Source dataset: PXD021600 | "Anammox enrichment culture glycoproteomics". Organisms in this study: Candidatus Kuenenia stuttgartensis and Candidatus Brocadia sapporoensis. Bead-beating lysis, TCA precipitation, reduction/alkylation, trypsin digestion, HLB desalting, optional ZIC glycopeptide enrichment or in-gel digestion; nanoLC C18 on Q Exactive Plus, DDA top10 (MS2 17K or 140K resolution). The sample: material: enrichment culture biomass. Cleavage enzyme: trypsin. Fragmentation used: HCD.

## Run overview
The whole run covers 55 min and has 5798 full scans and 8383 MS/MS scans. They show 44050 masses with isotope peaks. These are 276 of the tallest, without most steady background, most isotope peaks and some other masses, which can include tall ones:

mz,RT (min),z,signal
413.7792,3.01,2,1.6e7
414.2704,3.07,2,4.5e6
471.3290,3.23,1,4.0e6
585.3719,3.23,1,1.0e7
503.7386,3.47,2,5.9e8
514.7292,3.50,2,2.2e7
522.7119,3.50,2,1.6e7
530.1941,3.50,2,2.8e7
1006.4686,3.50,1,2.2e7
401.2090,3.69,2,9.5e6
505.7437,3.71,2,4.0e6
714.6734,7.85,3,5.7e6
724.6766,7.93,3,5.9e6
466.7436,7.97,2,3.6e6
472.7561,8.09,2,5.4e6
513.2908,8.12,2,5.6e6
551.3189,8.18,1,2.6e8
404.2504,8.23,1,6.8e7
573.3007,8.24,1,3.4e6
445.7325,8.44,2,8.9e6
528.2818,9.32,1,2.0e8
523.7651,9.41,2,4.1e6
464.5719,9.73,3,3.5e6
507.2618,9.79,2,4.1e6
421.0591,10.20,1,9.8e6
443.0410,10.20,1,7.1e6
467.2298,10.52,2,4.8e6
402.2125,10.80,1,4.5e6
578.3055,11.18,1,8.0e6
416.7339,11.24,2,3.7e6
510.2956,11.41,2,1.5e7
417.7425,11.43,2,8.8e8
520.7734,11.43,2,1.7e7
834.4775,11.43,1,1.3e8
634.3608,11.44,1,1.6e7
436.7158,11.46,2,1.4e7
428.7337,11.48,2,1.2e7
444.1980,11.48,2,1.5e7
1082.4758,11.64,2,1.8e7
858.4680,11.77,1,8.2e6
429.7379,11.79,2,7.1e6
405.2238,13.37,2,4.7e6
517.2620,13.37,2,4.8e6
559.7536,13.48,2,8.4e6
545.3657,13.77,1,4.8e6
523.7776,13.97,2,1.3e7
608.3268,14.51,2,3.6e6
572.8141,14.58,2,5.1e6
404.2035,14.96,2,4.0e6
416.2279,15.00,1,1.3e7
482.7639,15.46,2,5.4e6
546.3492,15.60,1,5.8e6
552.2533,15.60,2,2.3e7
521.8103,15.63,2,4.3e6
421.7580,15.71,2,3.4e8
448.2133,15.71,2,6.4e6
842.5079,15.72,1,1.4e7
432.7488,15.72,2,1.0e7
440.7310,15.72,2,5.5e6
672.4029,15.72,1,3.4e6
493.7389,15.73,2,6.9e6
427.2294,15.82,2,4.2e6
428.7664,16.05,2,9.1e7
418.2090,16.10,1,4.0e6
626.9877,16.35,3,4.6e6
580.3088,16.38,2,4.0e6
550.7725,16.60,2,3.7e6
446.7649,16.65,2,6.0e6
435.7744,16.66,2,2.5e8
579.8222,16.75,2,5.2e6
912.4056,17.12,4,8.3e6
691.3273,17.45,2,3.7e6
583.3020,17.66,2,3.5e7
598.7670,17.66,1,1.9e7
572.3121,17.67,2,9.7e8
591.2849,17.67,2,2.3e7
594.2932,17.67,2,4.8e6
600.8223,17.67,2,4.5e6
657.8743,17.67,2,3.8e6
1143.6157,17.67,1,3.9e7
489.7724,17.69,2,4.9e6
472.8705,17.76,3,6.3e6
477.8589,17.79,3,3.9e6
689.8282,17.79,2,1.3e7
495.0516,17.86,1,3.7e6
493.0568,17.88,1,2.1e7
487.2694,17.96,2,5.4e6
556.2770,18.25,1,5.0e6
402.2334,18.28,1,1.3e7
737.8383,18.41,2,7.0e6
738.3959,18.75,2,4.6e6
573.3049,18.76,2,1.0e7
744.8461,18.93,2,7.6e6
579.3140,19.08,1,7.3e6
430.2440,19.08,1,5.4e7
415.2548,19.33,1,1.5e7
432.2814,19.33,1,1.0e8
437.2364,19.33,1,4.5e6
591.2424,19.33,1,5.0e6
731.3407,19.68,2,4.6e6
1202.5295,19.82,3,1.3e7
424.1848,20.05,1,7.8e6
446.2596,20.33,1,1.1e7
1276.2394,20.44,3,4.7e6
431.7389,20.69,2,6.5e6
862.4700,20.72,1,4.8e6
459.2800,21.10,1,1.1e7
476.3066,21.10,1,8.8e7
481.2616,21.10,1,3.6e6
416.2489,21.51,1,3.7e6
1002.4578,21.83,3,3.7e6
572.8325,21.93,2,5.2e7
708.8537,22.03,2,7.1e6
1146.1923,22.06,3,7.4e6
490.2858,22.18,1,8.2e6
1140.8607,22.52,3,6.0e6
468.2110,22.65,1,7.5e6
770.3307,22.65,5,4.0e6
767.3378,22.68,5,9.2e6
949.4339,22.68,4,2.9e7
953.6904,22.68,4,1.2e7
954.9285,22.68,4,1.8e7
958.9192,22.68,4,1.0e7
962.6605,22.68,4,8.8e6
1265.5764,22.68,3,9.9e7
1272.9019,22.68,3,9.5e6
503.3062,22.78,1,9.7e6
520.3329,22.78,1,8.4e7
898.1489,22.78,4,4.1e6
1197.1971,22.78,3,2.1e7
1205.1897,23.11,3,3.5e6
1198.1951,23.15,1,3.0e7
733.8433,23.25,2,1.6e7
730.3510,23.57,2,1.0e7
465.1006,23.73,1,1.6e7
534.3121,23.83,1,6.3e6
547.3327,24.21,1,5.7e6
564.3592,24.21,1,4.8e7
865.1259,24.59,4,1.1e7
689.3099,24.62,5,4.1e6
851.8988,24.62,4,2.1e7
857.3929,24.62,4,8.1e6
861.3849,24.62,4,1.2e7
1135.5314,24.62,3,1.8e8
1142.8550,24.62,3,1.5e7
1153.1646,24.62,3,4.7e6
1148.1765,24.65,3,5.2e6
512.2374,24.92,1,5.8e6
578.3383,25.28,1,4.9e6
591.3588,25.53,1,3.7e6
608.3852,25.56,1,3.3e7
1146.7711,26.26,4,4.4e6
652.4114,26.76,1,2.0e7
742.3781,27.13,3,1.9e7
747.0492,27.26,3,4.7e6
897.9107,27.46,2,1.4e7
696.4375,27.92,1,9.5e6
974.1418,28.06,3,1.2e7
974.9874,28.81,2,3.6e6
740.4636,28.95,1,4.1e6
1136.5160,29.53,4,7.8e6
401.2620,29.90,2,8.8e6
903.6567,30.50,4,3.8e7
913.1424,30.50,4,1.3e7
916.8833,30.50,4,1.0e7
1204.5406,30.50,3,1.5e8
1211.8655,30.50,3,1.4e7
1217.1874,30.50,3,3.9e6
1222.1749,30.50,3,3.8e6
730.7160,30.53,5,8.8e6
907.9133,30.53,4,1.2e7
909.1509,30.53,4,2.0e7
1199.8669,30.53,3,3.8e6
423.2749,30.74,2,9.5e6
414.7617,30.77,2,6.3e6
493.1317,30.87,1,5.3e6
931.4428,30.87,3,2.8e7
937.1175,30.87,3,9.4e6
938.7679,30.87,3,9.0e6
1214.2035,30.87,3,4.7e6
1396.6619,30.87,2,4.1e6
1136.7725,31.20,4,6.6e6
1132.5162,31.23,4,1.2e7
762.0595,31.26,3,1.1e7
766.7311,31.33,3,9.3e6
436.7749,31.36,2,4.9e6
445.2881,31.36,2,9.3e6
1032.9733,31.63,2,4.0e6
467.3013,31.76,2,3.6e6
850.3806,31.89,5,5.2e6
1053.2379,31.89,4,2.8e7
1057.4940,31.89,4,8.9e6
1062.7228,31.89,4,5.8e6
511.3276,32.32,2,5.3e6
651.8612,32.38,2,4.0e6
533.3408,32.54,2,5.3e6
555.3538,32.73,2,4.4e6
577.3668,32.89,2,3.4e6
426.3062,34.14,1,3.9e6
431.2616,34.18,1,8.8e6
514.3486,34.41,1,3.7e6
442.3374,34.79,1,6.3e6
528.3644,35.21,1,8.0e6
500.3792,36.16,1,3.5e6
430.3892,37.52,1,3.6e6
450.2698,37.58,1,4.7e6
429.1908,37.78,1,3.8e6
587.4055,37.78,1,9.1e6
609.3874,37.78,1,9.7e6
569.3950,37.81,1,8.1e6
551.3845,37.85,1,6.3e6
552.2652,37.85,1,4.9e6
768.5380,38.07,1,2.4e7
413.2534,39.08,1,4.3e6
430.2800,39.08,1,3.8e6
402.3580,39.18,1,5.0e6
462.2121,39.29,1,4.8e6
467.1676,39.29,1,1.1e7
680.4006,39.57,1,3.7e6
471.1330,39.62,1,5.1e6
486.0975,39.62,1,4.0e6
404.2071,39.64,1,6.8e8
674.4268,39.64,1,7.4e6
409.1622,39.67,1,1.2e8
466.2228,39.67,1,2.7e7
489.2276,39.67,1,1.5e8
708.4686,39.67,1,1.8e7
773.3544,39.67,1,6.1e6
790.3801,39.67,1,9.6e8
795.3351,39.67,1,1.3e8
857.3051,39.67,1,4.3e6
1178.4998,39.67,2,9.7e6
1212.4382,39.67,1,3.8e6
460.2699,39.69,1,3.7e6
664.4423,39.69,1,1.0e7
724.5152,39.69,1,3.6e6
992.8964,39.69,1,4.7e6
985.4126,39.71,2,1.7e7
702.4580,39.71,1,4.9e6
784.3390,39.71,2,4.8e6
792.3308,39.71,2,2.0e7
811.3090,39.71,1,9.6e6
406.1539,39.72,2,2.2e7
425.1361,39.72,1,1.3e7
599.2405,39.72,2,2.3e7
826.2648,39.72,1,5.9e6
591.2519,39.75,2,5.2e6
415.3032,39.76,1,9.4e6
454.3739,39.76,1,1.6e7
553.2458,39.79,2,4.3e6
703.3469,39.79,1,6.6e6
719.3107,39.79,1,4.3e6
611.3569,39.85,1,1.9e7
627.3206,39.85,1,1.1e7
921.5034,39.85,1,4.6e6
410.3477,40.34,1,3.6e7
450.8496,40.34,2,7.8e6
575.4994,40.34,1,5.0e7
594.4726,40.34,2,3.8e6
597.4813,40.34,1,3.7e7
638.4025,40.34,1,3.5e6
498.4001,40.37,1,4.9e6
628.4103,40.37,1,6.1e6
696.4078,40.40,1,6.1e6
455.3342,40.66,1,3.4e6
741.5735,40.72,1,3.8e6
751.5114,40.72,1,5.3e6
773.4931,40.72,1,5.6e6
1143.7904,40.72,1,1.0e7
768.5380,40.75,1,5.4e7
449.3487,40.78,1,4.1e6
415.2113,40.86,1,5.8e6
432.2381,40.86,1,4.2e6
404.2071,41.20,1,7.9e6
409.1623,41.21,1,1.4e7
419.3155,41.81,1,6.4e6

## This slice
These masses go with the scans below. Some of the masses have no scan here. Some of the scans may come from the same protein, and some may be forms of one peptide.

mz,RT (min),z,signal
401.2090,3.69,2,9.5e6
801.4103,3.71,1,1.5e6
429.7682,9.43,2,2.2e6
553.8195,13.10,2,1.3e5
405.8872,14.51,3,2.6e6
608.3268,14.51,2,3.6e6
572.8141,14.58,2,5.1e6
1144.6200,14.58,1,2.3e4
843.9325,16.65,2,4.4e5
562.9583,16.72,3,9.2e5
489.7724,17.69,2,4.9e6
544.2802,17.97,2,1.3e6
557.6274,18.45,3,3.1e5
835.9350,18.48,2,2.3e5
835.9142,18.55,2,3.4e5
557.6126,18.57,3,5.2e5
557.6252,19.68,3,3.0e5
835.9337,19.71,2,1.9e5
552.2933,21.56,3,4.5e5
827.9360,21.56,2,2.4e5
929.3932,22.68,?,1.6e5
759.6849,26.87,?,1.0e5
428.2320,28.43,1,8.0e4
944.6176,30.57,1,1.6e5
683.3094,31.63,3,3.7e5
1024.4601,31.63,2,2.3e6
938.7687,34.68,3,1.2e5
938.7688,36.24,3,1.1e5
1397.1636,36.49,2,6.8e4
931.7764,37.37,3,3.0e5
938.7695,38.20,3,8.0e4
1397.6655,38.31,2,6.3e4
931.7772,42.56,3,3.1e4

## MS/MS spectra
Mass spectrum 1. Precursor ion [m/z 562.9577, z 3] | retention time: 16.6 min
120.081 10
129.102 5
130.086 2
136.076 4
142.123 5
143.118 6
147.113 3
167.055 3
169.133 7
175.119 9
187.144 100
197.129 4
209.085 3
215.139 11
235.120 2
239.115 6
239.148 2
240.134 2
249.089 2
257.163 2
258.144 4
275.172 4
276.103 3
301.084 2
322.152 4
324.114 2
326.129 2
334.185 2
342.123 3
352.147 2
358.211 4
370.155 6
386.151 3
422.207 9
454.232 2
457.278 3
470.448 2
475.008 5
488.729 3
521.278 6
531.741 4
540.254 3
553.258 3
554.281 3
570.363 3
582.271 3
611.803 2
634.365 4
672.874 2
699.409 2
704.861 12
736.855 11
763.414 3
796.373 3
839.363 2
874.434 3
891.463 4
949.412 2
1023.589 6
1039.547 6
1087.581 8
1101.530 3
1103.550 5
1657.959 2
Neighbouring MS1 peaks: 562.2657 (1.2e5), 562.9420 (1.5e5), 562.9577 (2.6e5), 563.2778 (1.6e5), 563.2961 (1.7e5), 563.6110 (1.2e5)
Matched peaks:
y1-H2O 129.10
y1-NH3 130.09
y1 147.11
a2 187.14
b2-H2O 197.13
b2 215.14
internal HP 235.12
internal TH 239.12
internal M[Oxidation]T 249.09
y2-H2O 257.16
y2-NH3 258.14
y2 275.17
internal M[Oxidation]Q 276.10
a3 334.19
y3-CH4SO 358.21
internal M[Oxidation]TH 386.15
y3 422.21
internal PVQE 454.23
y4-CH4SO 457.28
y4 521.28
y5-CH4SO 570.36
b5-H2O 582.27
y5 634.37
y6-CH4SO 699.41
y12^2+ 736.86
y6 763.41
y7-NH3 874.43
y7 891.46
y9-CH4SO 1023.59
y9 1087.58
Peptide call: TIM[Oxidation]THPVQELVM[Oxidation]QK - 0.98

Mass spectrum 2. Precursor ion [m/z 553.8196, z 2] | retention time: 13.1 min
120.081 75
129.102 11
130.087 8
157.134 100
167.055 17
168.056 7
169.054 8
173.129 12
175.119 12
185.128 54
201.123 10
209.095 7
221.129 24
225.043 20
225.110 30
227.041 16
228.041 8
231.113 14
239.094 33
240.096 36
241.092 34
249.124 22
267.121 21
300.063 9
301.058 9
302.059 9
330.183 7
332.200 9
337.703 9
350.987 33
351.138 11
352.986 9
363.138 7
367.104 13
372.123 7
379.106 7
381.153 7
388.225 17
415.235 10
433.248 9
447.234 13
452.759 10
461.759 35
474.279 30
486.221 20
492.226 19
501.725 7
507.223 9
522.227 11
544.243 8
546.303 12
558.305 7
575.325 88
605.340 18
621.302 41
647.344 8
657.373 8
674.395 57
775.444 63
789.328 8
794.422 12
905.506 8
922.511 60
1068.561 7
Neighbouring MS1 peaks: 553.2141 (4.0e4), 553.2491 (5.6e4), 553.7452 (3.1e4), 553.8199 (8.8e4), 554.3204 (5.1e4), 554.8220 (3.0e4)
Matched peaks:
Imm-F 120.08
y1-H2O 129.10
y1-NH3 130.09
a2 157.13
internal TV-CO 173.13
b2 185.13
internal TV 201.12
internal FT-CO 221.13
internal FT-H2O 231.11
internal FT 249.12
b3 332.20
y6^2+ 337.70
y7^2+ 388.23
b4-H2O 415.24
b4 433.25
y8-H2O^2+ 452.76
y8^2+ 461.76
y4 474.28
y5-NH3 558.31
y5 575.33
y6-NH3 657.37
y6 674.40
y7 775.44
y8 922.51
Peptide call: AIFTVTGNRK - 0.90

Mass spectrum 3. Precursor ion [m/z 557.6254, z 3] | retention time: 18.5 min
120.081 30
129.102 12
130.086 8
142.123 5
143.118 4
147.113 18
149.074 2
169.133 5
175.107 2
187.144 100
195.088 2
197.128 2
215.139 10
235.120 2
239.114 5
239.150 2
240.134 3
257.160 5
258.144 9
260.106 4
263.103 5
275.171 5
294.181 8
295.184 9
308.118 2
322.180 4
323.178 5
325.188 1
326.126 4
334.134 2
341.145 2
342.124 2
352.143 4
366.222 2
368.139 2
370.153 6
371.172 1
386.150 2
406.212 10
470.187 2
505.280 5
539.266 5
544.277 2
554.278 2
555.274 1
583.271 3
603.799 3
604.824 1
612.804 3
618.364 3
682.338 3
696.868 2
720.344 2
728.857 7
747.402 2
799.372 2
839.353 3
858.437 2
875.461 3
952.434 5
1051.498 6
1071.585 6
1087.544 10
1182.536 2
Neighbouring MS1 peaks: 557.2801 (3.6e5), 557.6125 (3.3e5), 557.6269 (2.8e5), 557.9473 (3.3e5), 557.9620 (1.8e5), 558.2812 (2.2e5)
Relative to scan 1, this peptide measures about 16.00 Da lighter. The peaks in common include scan 1's b2, y1 and y2. Shifted by that mass: scan 1's y3 to 406.21, y4 to 505.28, y5 to 618.36, y6 to 747.40, y7 to 875.46.
Matched peaks:
y1-H2O 129.10
y1-NH3 130.09
y1 147.11
a2 187.14
b2-H2O 197.13
b2 215.14
internal HP 235.12
internal TH 239.11
y2-H2O 257.16
y2-NH3 258.14
internal MQ 260.11
y2 275.17
internal PVQ 325.19
internal M[Oxidation]TH-H2O 368.14
internal M[Oxidation]TH 386.15
y3 406.21
y4 505.28
y10^2+ 604.82
y5 618.36
y6 747.40
y7-NH3 858.44
y7 875.46
y9 1071.59
Peptide call: TIM[Oxidation]THPVQELVMQK - 0.99

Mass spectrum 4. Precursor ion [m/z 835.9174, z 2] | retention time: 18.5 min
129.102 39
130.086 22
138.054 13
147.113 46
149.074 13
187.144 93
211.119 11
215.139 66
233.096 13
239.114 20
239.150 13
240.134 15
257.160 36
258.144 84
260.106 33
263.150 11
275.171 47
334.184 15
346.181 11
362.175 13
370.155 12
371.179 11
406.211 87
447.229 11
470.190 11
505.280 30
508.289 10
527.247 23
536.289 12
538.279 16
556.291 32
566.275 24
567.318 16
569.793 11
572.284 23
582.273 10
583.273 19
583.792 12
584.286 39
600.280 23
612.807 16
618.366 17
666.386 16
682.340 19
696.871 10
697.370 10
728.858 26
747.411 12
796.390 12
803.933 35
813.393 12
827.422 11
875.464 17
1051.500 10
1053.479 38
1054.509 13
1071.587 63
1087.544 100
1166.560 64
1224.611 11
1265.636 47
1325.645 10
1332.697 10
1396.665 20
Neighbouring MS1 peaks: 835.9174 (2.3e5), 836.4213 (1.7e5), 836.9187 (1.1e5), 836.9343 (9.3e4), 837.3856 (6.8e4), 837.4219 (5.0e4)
Matched peaks:
y1-H2O 129.10
y1-NH3 130.09
y1 147.11
a2 187.14
internal TH-CO 211.12
b2 215.14
internal MT 233.10
internal TH 239.11
y2-H2O 257.16
y2-NH3 258.14
internal MQ 260.11
y2 275.17
b3 346.18
internal MTH 370.16
y3 406.21
b4 447.23
internal PDQE 470.19
y4 505.28
b9^2+ 527.25
a5 556.29
b5-H2O 566.28
internal PDQEL 583.27
b5 584.29
y10^2+ 612.81
y5 618.37
internal PDQELV 682.34
y12^2+ 728.86
y6 747.41
y7 875.46
b9 1053.48
y9 1087.54
b10 1166.56
y10 1224.61
b11 1265.64
y11 1325.65
b12 1396.67
Peptide call: TIMTHPDQELVMQK - 0.99

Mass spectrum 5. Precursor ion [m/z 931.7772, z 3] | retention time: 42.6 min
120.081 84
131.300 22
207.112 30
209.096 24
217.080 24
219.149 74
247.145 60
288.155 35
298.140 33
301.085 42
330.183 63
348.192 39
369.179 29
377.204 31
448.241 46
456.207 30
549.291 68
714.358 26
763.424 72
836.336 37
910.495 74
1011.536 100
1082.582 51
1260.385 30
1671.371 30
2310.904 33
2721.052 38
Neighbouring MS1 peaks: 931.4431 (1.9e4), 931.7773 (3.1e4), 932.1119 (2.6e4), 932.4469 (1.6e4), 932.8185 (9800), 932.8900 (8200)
Matched peaks:
Imm-F 120.08
internal TD 217.08
a2 219.15
b2 247.15
internal TVS 288.16
internal PAE 298.14
b3-H2O 330.18
b3 348.19
internal PAEA 369.18
y3 377.20
y4 448.24
y5 549.29
y7 763.42
y8 910.50
y9 1011.54
y10 1082.58
Peptide call: FVTVSPAEAYTDEDGQATFTITATEK isolated at M+1 - 0.90

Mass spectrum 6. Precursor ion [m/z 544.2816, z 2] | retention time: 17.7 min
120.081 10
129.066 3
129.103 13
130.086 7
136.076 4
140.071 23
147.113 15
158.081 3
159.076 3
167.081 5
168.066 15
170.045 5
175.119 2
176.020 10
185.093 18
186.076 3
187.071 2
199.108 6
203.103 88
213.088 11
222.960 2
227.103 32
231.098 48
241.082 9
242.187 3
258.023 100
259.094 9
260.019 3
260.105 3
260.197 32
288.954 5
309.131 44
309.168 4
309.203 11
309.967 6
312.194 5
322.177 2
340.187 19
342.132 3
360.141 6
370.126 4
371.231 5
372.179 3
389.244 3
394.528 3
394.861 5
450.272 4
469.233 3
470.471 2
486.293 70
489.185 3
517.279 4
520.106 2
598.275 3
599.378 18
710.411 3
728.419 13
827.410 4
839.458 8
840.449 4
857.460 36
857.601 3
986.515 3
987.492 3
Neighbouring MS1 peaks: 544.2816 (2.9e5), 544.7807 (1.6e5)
Matched peaks:
y1-H2O 129.10
y1-NH3 130.09
y1 147.11
internal PE-CO 199.11
a2 203.10
b2-H2O 213.09
internal PE 227.10
b2 231.10
internal EE-H2O 241.08
y2-H2O 242.19
internal EE 259.09
y2 260.20
internal ELP-H2O 322.18
internal ELP 340.19
b3-H2O 342.13
b3 360.14
y3-H2O 371.23
internal EEL 372.18
y3 389.24
internal EELP 469.23
y4 486.29
b4 489.19
y5 599.38
y6-H2O 710.41
y6 728.42
y7-H2O 839.46
y7 857.46
y8 986.52
Peptide call: TEEELPEIK - 0.99

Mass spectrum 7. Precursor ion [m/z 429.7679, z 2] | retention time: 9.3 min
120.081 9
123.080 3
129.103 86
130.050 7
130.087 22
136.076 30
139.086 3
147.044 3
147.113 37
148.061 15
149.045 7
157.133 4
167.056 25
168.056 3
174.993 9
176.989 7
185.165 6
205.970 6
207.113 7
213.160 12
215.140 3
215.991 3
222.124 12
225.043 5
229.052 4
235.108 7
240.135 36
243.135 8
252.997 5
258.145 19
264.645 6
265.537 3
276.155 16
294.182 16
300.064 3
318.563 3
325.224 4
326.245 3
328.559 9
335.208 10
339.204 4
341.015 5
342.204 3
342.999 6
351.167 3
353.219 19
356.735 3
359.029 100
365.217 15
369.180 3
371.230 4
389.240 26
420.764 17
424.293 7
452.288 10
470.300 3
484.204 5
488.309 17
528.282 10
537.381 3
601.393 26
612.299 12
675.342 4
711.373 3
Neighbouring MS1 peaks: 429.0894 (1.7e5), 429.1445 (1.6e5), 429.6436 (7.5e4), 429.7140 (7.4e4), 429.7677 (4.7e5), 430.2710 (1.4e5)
Matched peaks:
y1-H2O 129.10
y1-NH3 130.09
y1 147.11
b2-H2O 240.14
b2 258.15
y2 276.16
internal LVL 326.25
internal VLE 342.20
b3-H2O 353.22
y6-NH3^2+ 356.74
b3 371.23
y3 389.24
p-H2O^2+ 420.76
b4-H2O 452.29
b4 470.30
y4 488.31
y5 601.39
Peptide call: EKLVLEK - 0.40; else EKIVLEK - 0.40
Leucine and isoleucine cannot be told apart here.

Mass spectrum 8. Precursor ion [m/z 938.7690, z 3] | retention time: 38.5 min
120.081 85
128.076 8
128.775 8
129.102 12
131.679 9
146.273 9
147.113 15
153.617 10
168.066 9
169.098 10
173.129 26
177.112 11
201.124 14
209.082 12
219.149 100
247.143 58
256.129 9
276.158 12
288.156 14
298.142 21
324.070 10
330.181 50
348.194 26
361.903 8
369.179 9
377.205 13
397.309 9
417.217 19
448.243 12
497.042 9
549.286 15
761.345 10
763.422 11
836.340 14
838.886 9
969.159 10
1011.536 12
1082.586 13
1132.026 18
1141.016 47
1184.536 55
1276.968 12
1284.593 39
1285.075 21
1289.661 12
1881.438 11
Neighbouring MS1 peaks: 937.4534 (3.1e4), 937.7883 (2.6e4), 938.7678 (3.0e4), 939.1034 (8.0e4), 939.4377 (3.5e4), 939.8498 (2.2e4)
Matched peaks:
Imm-F 120.08
y1-H2O 129.10
y1 147.11
internal PA 169.10
internal VT-CO 173.13
internal VT 201.12
a2 219.15
b2 247.14
internal SPA 256.13
y2 276.16
internal TVS 288.16
b3-H2O 330.18
b3 348.19
y3 377.21
y4 448.24
y5 549.29
y7 763.42
y9 1011.54
y10 1082.59
y21-H2O^2+ 1132.03
y21^2+ 1141.02
y22^2+ 1184.54
y24^2+ 1284.59
Peptide call: FVTVSPAEAYTDEDGQATFTITATEK + a sodium ion in place of a proton (+21.982 Da) (site open) - 0.40

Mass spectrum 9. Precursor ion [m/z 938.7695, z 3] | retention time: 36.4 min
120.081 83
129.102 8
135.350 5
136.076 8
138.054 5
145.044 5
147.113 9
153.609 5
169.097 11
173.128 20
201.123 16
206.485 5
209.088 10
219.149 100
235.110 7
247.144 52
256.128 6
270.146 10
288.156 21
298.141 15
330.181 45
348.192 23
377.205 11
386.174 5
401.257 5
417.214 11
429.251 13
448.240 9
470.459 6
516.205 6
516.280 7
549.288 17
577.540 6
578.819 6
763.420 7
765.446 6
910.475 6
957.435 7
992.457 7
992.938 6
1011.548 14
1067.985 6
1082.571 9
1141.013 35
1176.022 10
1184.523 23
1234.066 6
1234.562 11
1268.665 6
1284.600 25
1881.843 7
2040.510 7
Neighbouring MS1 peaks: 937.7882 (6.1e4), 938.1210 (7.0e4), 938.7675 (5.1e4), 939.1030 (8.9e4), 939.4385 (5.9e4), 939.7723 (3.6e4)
Matched peaks:
Imm-F 120.08
y1-H2O 129.10
Imm-Y 136.08
y1 147.11
internal PA 169.10
internal VT-CO 173.13
internal VT 201.12
a2 219.15
internal AY 235.11
b2 247.14
internal SPA 256.13
internal TVS-H2O 270.15
internal TVS 288.16
internal PAE 298.14
b3-H2O 330.18
b3 348.19
y3 377.21
b4-H2O 429.25
y4 448.24
b5-H2O 516.28
y5 549.29
y7 763.42
y8 910.48
y18^2+ 992.46
y9 1011.55
y10 1082.57
y21^2+ 1141.01
y22-NH3^2+ 1176.02
y22^2+ 1184.52
y23^2+ 1234.07
y23^2+ iso1 1234.56
y24^2+ 1284.60
Peptide call: FVTVSPAEAYTDEDGQATFTITATEK with a sodium ion in place of a proton (+21.982 Da); the site is not settled - 0.90

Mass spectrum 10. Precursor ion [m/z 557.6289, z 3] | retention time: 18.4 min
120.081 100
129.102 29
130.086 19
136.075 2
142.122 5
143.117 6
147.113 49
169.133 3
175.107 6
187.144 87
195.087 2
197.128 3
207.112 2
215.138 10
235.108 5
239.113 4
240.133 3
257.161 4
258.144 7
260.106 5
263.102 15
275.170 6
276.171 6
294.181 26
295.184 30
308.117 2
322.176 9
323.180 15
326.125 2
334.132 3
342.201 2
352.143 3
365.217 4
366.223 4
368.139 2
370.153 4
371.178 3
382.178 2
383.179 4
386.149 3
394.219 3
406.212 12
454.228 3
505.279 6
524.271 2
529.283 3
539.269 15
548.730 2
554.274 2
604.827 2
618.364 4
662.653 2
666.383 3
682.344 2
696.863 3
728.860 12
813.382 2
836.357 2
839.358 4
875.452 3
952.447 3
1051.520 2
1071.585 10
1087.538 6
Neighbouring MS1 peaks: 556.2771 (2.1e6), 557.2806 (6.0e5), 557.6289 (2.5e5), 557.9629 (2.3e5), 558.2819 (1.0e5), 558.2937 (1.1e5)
The same precursor as scan 3 and at about the same time. Recurring here: scan 3's b2, y1, y2, y3, y4, y5, y9 and y10^2+.
Matched peaks:
y1-H2O 129.10
y1-NH3 130.09
y1 147.11
a2 187.14
b2-H2O 197.13
b2 215.14
y2-H2O 257.16
y2-NH3 258.14
y2 275.17
internal ELV 342.20
internal M[Oxidation]TH-H2O 368.14
internal M[Oxidation]TH 386.15
y3 406.21
internal PVQE 454.23
y4 505.28
y10^2+ 604.83
y5 618.36
internal PVQELV 666.38
y12-CH4SO^2+ 696.86
y12^2+ 728.86
y9 1071.59
Peptide call: TIM[Oxidation]THPVQELVMQK - 0.90

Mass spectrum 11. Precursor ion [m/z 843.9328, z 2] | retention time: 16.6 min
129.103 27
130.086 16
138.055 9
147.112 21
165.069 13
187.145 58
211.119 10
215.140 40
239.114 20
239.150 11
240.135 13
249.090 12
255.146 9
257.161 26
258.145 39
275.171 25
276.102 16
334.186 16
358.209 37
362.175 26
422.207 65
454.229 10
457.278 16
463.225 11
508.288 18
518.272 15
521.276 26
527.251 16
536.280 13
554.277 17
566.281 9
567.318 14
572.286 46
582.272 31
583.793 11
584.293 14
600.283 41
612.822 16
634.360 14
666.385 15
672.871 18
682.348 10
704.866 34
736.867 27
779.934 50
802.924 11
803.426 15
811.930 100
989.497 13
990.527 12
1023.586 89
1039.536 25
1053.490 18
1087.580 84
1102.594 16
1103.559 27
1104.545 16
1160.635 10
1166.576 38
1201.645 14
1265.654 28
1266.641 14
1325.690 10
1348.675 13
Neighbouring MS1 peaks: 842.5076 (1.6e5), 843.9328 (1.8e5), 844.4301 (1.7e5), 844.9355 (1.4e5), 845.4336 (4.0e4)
Same neutral mass as scan 1, at another charge and at about the same time. The peaks in common include that scan's b2, y1, y2, y3, y4, y5, y9 and y12^2+.
Matched peaks:
y1-H2O 129.10
y1-NH3 130.09
y1 147.11
a2 187.15
internal TH-CO 211.12
b2 215.14
internal TH 239.11
internal M[Oxidation]T 249.09
y2-H2O 257.16
y2-NH3 258.15
y2 275.17
internal M[Oxidation]Q 276.10
a3 334.19
y3-CH4SO 358.21
b3 362.18
y3 422.21
b8-NH3^2+ 454.23
y4-CH4SO 457.28
b4 463.23
y4 521.28
b9^2+ 527.25
b5-CH4SO 536.28
a5 572.29
b5-H2O 582.27
b10^2+ 583.79
b10^2+ iso1 584.29
b5 600.28
y10^2+ 612.82
y5 634.36
internal PVQELV 666.39
y12-CH4SO^2+ 704.87
y12^2+ 736.87
p-CH4SO^2+ 811.93
y8 990.53
y9-CH4SO 1023.59
b9 1053.49
y9 1087.58
b10-CH4SO 1102.59
y10-CH4SO 1160.64
b10 1166.58
b11 1265.65
y11 1325.69
Peptide call: TIM[Oxidation]THPVQELVM[Oxidation]QK - 0.98

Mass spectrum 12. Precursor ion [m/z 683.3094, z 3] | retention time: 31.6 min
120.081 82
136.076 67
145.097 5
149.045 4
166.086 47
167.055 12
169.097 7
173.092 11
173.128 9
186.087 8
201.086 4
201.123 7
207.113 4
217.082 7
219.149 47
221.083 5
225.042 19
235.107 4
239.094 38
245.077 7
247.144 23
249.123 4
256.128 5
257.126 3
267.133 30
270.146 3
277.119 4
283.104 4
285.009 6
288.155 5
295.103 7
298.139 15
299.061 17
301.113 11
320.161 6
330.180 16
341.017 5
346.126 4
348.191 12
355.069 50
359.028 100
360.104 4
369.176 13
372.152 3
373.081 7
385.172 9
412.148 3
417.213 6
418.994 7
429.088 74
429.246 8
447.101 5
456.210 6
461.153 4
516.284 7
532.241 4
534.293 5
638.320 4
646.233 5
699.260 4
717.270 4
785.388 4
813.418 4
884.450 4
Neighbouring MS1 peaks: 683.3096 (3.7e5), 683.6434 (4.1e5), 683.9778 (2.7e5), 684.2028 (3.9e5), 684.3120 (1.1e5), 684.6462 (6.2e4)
Matched peaks:
Imm-F 120.08
Imm-Y 136.08
y1 166.09
a2 219.15
b2 247.14
y2-H2O 249.12
internal SPA 256.13
internal GQA 257.13
y2 267.13
internal TVS-H2O 270.15
internal TVS 288.16
internal PAE 298.14
internal DGQ 301.11
y3-H2O 320.16
b3-H2O 330.18
internal TDE 346.13
b3 348.19
internal DED 360.10
internal PAEA 369.18
internal DGQA 372.15
internal SPAE 385.17
b4-H2O 429.25
internal TDED 461.15
b5-H2O 516.28
internal PAEAY 532.24
b5 534.29
b8-H2O 813.42
b9-H2O 884.45
Peptide call: FVTVSPAEAYTDEDGQATF - 0.90

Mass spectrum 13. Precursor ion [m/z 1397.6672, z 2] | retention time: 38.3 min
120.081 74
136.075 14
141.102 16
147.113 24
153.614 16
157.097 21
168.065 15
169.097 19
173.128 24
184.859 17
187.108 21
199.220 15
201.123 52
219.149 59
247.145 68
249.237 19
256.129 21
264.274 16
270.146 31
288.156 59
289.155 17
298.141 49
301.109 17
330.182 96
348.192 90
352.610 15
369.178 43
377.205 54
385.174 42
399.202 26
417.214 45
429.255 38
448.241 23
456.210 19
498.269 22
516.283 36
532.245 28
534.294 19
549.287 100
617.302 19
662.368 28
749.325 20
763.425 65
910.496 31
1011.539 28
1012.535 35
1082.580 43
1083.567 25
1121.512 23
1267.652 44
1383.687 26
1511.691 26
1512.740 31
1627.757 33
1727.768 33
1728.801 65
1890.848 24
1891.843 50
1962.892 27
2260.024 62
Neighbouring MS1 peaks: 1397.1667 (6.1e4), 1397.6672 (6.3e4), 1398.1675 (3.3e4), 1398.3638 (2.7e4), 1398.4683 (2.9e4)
Matched peaks:
Imm-F 120.08
Imm-Y 136.08
internal PA-CO 141.10
y1 147.11
internal PA 169.10
internal VT-CO 173.13
internal VS 187.11
internal VT 201.12
a2 219.15
b2 247.15
internal SPA 256.13
internal TVS-H2O 270.15
internal TVS 288.16
internal PAE 298.14
b3-H2O 330.18
b3 348.19
internal PAEA 369.18
y3 377.21
internal SPAE 385.17
b4-H2O 429.26
y4 448.24
b5-H2O 516.28
internal PAEAY 532.25
b5 534.29
y5 549.29
y6 662.37
y7 763.43
y8 910.50
y9 1011.54
y9 iso1 1012.54
y10 1082.58
y21-H2O^2+ 1121.51
y13 1383.69
y15 1627.76
y16 1728.80
y17 1891.84
y18 1962.89
y21 2260.02
Peptide call: FVTVSPAEAYTDEDGQ[Deamidated]ATFTITATEK isolated at M+1 - 0.50; else FVTVSPAEAYTDEDGQATFTITATEK isolated at M+2 - 0.40
Deamidation and a 13C precursor both add about 1 Da.

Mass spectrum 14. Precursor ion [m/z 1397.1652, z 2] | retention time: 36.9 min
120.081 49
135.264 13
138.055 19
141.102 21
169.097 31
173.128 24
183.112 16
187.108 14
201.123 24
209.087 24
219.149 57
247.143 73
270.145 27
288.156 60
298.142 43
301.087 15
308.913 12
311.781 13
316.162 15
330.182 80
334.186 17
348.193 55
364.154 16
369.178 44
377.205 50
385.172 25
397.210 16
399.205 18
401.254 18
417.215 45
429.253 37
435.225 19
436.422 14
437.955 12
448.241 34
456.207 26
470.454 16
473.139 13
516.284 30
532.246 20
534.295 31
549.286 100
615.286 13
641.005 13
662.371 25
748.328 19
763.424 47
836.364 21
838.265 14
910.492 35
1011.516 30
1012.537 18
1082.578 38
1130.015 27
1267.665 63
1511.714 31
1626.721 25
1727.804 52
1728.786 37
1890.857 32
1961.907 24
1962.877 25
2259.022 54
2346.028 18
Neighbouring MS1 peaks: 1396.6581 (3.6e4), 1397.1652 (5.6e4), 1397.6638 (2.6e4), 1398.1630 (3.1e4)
Matched peaks:
Imm-F 120.08
internal PA-CO 141.10
internal PA 169.10
internal VT-CO 173.13
internal VT-H2O 183.11
internal VS 187.11
internal VT 201.12
a2 219.15
b2 247.14
internal TVS-H2O 270.15
internal TVS 288.16
internal PAE 298.14
b3-H2O 330.18
b3 348.19
internal PAEA 369.18
y3 377.21
internal SPAE 385.17
b4-H2O 429.25
y4 448.24
b5-H2O 516.28
b5 534.30
y5 549.29
y6 662.37
y7 763.42
y8 910.49
y9 1011.52
y10 1082.58
y21^2+ 1130.02
y12 1267.67
y14 1511.71
y15 1626.72
y16 1727.80
y17 1890.86
y18 1961.91
y21 2259.02
y22 2346.03
Peptide call: FVTVSPAEAYTDEDGQATFTITATEK isolated at M+1 - 0.99

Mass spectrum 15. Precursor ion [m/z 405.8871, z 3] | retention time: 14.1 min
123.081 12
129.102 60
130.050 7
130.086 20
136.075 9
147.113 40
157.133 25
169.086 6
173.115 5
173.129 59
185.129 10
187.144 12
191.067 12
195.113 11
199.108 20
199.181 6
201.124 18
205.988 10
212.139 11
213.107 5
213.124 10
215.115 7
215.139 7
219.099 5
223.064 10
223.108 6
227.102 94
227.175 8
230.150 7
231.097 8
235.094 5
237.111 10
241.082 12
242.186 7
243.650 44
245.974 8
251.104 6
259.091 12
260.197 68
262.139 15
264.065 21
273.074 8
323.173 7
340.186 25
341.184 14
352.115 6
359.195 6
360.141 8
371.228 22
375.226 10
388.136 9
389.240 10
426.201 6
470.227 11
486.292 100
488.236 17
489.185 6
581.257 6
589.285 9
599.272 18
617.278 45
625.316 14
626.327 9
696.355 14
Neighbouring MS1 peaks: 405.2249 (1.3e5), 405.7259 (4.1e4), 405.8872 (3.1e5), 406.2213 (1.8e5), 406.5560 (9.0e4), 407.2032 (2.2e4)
Against scan 6, this peptide measures about 128.09 Da heavier. Shared peaks include that scan's y1, y2, y3 and y4. Moved by the same mass: scan 6's b2 to 359.20 (b3 here), b3 to 488.24 (b4 here), b4 to 617.28 (b5 here).
Matched peaks:
y1-H2O 129.10
y1-NH3 130.09
y1 147.11
internal PE-CO 199.11
b2-H2O 212.14
b2-NH3 213.12
internal PE 227.10
b2 230.15
internal TE 231.10
internal EE-H2O 241.08
y2-H2O 242.19
y4^2+ 243.65
internal EE 259.09
y2 260.20
internal ELP 340.19
b3-H2O 341.18
b3 359.20
internal TEE 360.14
y3-H2O 371.23
internal EEE 388.14
y3 389.24
b4-H2O 470.23
y4 486.29
b4 488.24
internal TEEE 489.19
a5 589.29
b5-H2O 599.27
b5 617.28
Peptide call: KTEEELPEIK - 0.99

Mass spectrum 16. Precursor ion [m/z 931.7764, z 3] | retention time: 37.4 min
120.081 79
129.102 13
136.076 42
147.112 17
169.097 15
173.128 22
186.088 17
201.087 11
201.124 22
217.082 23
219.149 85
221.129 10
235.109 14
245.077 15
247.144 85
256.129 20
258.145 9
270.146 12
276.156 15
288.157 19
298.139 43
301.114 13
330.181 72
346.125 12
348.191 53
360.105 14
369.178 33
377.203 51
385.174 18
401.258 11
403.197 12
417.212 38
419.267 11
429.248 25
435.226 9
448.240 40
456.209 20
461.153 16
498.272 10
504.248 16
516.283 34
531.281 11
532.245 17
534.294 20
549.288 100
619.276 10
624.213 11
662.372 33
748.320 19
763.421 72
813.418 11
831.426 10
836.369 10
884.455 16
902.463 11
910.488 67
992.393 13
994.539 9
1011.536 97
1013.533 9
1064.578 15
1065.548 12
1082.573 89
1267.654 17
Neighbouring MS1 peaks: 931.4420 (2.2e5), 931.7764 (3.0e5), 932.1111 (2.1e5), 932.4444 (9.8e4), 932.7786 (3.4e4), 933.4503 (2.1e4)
Matched peaks:
Imm-F 120.08
y1-H2O 129.10
Imm-Y 136.08
y1 147.11
internal PA 169.10
internal VT-CO 173.13
internal GQ 186.09
internal AE 201.09
internal VT 201.12
internal TD 217.08
a2 219.15
internal AY 235.11
internal DE 245.08
b2 247.14
internal SPA 256.13
y2-H2O 258.15
internal TVS-H2O 270.15
y2 276.16
internal TVS 288.16
internal PAE 298.14
internal DGQ 301.11
b3-H2O 330.18
internal TDE 346.13
b3 348.19
internal DED 360.11
internal PAEA 369.18
y3 377.20
internal SPAE 385.17
b4-H2O 429.25
y4 448.24
internal TDED 461.15
b5-H2O 516.28
y5-H2O 531.28
b5 534.29
y5 549.29
y6 662.37
y7 763.42
b8-H2O 813.42
b8 831.43
b9-H2O 884.46
b9 902.46
y8 910.49
y9 1011.54
y10-NH3 1065.55
y10 1082.57
y12 1267.65
Peptide call: FVTVSPAEAYTDEDGQATFTITATEK isolated at M+1 - 0.99

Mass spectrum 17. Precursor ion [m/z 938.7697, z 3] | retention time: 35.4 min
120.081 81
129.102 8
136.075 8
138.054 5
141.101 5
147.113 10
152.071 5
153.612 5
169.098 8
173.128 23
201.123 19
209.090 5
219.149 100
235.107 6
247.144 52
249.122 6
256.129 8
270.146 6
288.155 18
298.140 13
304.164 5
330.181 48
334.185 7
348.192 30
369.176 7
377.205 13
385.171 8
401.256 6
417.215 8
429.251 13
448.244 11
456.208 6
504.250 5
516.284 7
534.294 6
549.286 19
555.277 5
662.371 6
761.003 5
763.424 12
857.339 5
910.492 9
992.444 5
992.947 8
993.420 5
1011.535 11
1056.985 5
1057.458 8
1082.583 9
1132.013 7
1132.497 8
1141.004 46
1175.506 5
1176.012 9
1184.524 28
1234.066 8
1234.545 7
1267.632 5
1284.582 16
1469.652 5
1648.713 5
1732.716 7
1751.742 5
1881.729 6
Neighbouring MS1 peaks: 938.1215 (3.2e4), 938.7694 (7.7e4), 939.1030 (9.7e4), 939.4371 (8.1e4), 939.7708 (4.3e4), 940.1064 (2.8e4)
Same precursor as scan 9. Recurring here: scan 9's y8, y9, y10, y18^2+, y21^2+, y22^2+, y23^2+ and y24^2+.
Matched peaks:
Imm-F 120.08
y1-H2O 129.10
Imm-Y 136.08
internal PA-CO 141.10
y1 147.11
internal PA 169.10
internal VT-CO 173.13
internal VT 201.12
a2 219.15
internal AY 235.11
b2 247.14
internal TF 249.12
internal SPA 256.13
internal TVS-H2O 270.15
internal TVS 288.16
internal PAE 298.14
b3-H2O 330.18
b3 348.19
internal PAEA 369.18
y3 377.21
internal SPAE 385.17
b4-H2O 429.25
y4 448.24
b5-H2O 516.28
b5 534.29
y5 549.29
y6 662.37
y7 763.42
y8 910.49
y18^2+ 992.44
y18^2+ iso1 992.95
y9 1011.54
y19^2+ 1056.99
y10 1082.58
y21-H2O^2+ 1132.01
y21-NH3^2+ 1132.50
y21^2+ 1141.00
y22-H2O^2+ 1175.51
y22-NH3^2+ 1176.01
y22^2+ 1184.52
y23^2+ 1234.07
y12 1267.63
y24^2+ 1284.58
y15 1648.71
b16 1732.72
Peptide call: FVTVSPAEAYTDEDGQATFTITATEK + a sodium ion in place of a proton (+21.982 Da) (site open) - 0.90

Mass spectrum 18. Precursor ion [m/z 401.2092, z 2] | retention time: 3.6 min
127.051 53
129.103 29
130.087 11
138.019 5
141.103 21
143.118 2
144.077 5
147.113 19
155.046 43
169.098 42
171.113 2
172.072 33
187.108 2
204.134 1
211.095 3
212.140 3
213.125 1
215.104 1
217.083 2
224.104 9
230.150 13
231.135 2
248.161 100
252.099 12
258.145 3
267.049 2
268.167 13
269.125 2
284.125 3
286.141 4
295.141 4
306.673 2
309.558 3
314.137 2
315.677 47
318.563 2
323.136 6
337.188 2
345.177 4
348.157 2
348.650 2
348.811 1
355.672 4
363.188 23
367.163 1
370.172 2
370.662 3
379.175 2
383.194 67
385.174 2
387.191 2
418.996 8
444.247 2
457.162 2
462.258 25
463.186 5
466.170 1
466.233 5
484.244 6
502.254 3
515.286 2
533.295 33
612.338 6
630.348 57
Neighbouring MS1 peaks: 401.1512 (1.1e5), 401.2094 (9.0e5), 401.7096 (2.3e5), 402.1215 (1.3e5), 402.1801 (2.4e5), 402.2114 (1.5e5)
Matched peaks:
y1-H2O 129.10
y1-NH3 130.09
internal PA-CO 141.10
internal AV-CO 143.12
a2 144.08
y1 147.11
b2-NH3 155.05
internal PA 169.10
internal AV 171.11
b2 172.07
internal VD-CO 187.11
internal VD 215.10
internal DT 217.08
y2-H2O 230.15
y2-NH3 231.14
y2 248.16
b3-NH3 252.10
y5-H2O^2+ 258.15
internal PAV 268.17
b3 269.13
internal AVD 286.14
y6-H2O^2+ 306.67
y6^2+ 315.68
b4-NH3 323.14
y3-H2O 345.18
y3 363.19
internal PAVD 383.19
internal AVDT 387.19
y4-H2O 444.25
y4 462.26
internal PAVDT 484.24
y5-H2O 515.29
y5 533.30
y6-H2O 612.34
y6 630.35
Peptide call: GNPAVDTK - 0.95

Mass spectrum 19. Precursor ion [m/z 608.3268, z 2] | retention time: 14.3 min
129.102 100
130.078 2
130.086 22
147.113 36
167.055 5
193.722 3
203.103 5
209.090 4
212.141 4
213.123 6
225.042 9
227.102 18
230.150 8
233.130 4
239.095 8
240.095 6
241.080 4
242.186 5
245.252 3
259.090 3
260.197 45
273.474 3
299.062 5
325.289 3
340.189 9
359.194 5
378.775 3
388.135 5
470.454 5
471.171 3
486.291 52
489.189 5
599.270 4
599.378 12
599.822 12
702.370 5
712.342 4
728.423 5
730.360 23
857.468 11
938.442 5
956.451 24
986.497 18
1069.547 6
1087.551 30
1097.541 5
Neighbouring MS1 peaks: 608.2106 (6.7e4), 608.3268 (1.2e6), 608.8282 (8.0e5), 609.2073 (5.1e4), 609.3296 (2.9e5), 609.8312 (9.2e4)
Same neutral mass as scan 15, in a different charge state and at about the same time. Recurring here: that scan's b2, b3, y1, y2 and y4.
Matched peaks:
y1-H2O 129.10
y1-NH3 130.09
y1 147.11
b2-H2O 212.14
b2-NH3 213.12
internal PE 227.10
b2 230.15
internal EE-H2O 241.08
y2-H2O 242.19
internal EE 259.09
y2 260.20
internal ELP 340.19
b3 359.19
internal EEE 388.14
y4 486.29
b5-H2O 599.27
y5 599.38
p-NH3^2+ 599.82
a6 702.37
b6-H2O 712.34
y6 728.42
b6 730.36
y7 857.47
b8-H2O 938.44
b8 956.45
y8 986.50
b9 1069.55
y9 1087.55
Peptide call: KTEEELPEIK - 0.99

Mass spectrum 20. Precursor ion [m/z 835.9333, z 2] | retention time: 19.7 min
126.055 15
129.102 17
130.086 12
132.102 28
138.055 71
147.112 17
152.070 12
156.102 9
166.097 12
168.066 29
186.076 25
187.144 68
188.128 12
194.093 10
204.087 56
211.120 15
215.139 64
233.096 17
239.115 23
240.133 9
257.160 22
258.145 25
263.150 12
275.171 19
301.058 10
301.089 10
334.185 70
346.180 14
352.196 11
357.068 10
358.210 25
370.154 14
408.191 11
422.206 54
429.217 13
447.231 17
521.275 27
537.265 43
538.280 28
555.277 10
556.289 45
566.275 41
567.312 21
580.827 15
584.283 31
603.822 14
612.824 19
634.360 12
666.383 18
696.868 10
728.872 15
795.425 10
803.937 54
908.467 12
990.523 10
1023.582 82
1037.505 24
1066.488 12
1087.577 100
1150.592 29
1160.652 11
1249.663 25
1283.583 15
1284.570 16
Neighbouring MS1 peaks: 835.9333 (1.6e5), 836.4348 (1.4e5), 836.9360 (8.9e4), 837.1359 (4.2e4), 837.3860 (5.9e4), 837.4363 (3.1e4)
Same neutral mass as scan 3, at another charge. A modification may sit on another residue here, which would move the fragments between the two sites. The peaks in common include that scan's b2, y1 and y2.
Matched peaks:
y1-H2O 129.10
y1-NH3 130.09
y1 147.11
a2 187.14
internal TH-CO 211.12
b2 215.14
internal MT 233.10
internal TH 239.12
y2-H2O 257.16
y2-NH3 258.15
y2 275.17
internal HPV 334.19
b3 346.18
y3-CH4SO 358.21
internal MTH 370.15
y3 422.21
b4-H2O 429.22
b4 447.23
y4 521.28
a5 556.29
b5-H2O 566.28
internal PVQEL 567.31
y10-CH4SO^2+ 580.83
b5 584.28
y10-H2O^2+ 603.82
y10^2+ 612.82
y5 634.36
internal PVQELV 666.38
y12-CH4SO^2+ 696.87
y12^2+ 728.87
p-CH4SO^2+ 803.94
b8 908.47
y8 990.52
y9-CH4SO 1023.58
b9 1037.51
y9 1087.58
b10 1150.59
b11 1249.66
Peptide call: TIMTHPVQELVM[Oxidation]QK - 0.99

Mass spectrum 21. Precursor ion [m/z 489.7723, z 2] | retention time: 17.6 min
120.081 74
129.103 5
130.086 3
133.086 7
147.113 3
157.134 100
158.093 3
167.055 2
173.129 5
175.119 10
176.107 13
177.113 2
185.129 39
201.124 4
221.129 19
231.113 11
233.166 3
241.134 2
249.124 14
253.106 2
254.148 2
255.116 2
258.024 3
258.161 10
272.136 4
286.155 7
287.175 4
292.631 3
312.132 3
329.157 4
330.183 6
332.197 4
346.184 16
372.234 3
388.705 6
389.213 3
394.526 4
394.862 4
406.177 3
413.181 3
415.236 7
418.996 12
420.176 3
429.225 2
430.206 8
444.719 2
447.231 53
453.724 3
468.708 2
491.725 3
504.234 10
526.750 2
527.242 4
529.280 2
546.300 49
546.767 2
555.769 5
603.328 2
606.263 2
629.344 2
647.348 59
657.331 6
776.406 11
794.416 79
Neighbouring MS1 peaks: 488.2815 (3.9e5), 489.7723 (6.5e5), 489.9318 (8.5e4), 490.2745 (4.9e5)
Compared with scan 2, this peptide measures about 128.09 Da lighter. Shared peaks include that scan's b2 and b3. Shifted by that mass: that scan's y4 to 346.18 (y3 here), y5 to 447.23 (y4 here), y6 to 546.30 (y5 here), y7 to 647.35 (y6 here), y8 to 794.42 (y7 here).
Matched peaks:
Imm-F 120.08
a2 157.13
y1-NH3 158.09
internal TV-CO 173.13
y1 175.12
b2 185.13
internal TV 201.12
internal FT-CO 221.13
internal FT-H2O 231.11
internal FT 249.12
y2-NH3 272.14
y3-NH3 329.16
b3 332.20
y3 346.18
y7-H2O^2+ 388.71
b4-H2O 415.24
y4-H2O 429.23
y4-NH3 430.21
y4 447.23
y5 546.30
y6 647.35
y7-H2O 776.41
y7 794.42
Peptide call: AIFTVTGNR - 0.95

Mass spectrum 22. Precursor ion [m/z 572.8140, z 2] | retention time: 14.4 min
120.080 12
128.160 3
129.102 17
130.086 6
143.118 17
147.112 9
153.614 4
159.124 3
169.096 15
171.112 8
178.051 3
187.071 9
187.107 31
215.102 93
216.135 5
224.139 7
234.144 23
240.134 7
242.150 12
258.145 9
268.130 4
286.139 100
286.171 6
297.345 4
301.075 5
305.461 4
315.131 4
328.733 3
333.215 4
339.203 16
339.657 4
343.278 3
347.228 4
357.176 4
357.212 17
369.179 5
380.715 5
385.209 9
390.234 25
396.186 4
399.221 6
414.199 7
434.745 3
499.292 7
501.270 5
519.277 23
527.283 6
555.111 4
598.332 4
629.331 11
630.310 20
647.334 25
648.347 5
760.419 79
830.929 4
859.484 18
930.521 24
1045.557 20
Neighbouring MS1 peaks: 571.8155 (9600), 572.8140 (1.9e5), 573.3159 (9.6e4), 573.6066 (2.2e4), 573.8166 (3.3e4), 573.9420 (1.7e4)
Matched peaks:
y1-H2O 129.10
y1-NH3 130.09
internal AV-CO 143.12
y1 147.11
internal AV 171.11
internal DA 187.07
a2 187.11
b2 215.10
y2-H2O 216.14
y2 234.14
a3 258.15
b3-H2O 268.13
b3 286.14
internal QEG 315.13
y3 347.23
internal VQE 357.18
a4 357.21
y7^2+ 380.72
b4 385.21
internal VQEG 414.20
y7 760.42
y8 859.48
y9 930.52
y10 1045.56
Peptide call: VDAVVQEGISK - 0.95

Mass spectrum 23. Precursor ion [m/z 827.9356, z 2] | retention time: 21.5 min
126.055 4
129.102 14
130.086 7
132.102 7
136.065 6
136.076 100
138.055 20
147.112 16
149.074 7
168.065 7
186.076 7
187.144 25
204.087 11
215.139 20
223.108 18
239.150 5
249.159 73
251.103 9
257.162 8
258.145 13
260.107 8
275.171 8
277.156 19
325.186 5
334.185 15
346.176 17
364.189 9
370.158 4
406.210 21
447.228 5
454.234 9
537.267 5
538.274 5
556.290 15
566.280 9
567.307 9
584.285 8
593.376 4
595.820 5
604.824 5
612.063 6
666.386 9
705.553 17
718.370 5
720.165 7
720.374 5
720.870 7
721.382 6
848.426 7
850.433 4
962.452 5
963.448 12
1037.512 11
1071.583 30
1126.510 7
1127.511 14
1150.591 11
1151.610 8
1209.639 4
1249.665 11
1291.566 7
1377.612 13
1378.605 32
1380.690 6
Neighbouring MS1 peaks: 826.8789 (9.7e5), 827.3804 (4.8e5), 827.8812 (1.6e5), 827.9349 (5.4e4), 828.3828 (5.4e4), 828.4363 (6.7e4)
Compared with scan 20, the neutral mass is about 16.00 Da lighter. Recurring here: scan 20's b3, b4, b5, b9, b10, b11, y1 and y2. Moved by the same mass, divided by the ion's charge: scan 20's y3 to 406.21, y9 to 1071.58, y10^2+ to 604.82, y12^2+ to 720.87.
Matched peaks:
y1-H2O 129.10
y1-NH3 130.09
y1 147.11
a2 187.14
b2 215.14
y2-H2O 257.16
y2-NH3 258.15
y2 275.17
internal PVQ 325.19
internal HPV 334.19
b3 346.18
y3 406.21
b4 447.23
a5 556.29
b5-H2O 566.28
b5 584.29
y10-H2O^2+ 595.82
y10^2+ 604.82
internal PVQELV 666.39
y12^2+ 720.87
b9 1037.51
y9 1071.58
b10 1150.59
b11 1249.67
b12 1380.69
Peptide call: TIMTHPVQELVMQK - 0.99

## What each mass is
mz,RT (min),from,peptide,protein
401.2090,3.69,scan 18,GNPAVDTK,Big-1 domain-containing protein (A0A1V6M3I7)
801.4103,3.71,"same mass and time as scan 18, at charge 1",GNPAVDTK,Big-1 domain-containing protein (A0A1V6M3I7)
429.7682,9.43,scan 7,EKLVLEK (I or L uncertain),Big-1 domain-containing protein (A0A1V6M3I7)
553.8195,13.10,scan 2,AIFTVTGNRK,Big-1 domain-containing protein (A0A1V6M3I7)
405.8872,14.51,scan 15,KTEEELPEIK,Big-1 domain-containing protein (A0A1V6M3I7)
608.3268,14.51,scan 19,KTEEELPEIK,Big-1 domain-containing protein (A0A1V6M3I7)
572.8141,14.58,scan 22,VDAVVQEGISK,Big-1 domain-containing protein (A0A1V6M3I7)
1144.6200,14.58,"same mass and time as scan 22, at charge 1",VDAVVQEGISK,Big-1 domain-containing protein (A0A1V6M3I7)
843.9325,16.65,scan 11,TIM[Oxidation]THPVQELVM[Oxidation]QK,Big-1 domain-containing protein (A0A1V6M3I7)
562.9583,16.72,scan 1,TIM[Oxidation]THPVQELVM[Oxidation]QK,Big-1 domain-containing protein (A0A1V6M3I7)
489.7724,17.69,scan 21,AIFTVTGNR,Big-1 domain-containing protein (A0A1V6M3I7)
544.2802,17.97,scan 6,TEEELPEIK,Big-1 domain-containing protein (A0A1V6M3I7)
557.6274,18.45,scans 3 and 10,TIM[Oxidation]THPVQELVMQK,Big-1 domain-containing protein (A0A1V6M3I7)
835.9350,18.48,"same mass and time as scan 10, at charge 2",TIM[Oxidation]THPVQELVMQK,Big-1 domain-containing protein (A0A1V6M3I7)
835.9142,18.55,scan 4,TIMTHPDQELVMQK,Big-1 domain-containing protein (A0A1V6M3I7)
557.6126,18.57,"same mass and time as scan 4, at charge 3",TIMTHPDQELVMQK,Big-1 domain-containing protein (A0A1V6M3I7)
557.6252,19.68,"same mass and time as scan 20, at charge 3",TIMTHPVQELVM[Oxidation]QK,Big-1 domain-containing protein (A0A1V6M3I7)
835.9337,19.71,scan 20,TIMTHPVQELVM[Oxidation]QK,Big-1 domain-containing protein (A0A1V6M3I7)
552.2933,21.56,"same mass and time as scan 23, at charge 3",TIMTHPVQELVMQK,Big-1 domain-containing protein (A0A1V6M3I7)
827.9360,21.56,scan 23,TIMTHPVQELVMQK,Big-1 domain-containing protein (A0A1V6M3I7)
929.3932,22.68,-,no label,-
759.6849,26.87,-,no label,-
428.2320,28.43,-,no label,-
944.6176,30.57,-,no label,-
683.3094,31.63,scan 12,FVTVSPAEAYTDEDGQATF,Big-1 domain-containing protein (A0A1V6M312)
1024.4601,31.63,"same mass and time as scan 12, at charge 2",FVTVSPAEAYTDEDGQATF,Big-1 domain-containing protein (A0A1V6M312)
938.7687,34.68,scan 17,"FVTVSPAEAYTDEDGQATFTITATEK and a sodium ion in place of a proton (+21.982 Da), position not fixed by the fragments",Big-1 domain-containing protein (A0A1V6M312)
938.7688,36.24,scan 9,FVTVSPAEAYTDEDGQATFTITATEK + a sodium ion in place of a proton (+21.982 Da) (site open),Big-1 domain-containing protein (A0A1V6M312)
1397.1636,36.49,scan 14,FVTVSPAEAYTDEDGQATFTITATEK isolated at M+1,Big-1 domain-containing protein (A0A1V6M312)
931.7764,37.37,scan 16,FVTVSPAEAYTDEDGQATFTITATEK isolated at M+1,Big-1 domain-containing protein (A0A1V6M312)
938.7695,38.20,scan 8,FVTVSPAEAYTDEDGQATFTITATEK with a sodium ion in place of a proton (+21.982 Da) (unlocalised) (only a guess),"Big-1 domain-containing protein (A0A1V6M312), if the peptide is right"
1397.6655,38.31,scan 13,FVTVSPAEAYTDEDGQ[Deamidated]ATFTITATEK isolated at M+1 (uncertain),Big-1 domain-containing protein (A0A1V6M312)
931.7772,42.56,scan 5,FVTVSPAEAYTDEDGQATFTITATEK isolated at M+1,Big-1 domain-containing protein (A0A1V6M312)

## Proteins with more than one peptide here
- Scans 1, 2, 3, 4, 6, 7, 10, 11, 15, 18, 19, 20, 21, 22 and 23: 9 peptides of Big-1 domain-containing protein (BIY37_00310, A0A1V6M3I7). These scans cover residues 46-59, 108-126, 156-162, 177-195 and 266-279 of its 475 residues.
- Scans 5, 9, 12, 13, 14, 16 and 17: 2 peptides of Big-1 domain-containing protein (BIY37_01210, A0A1V6M312). These scans cover residues 11-36 of its 62 residues. Scan 8 may belong here too.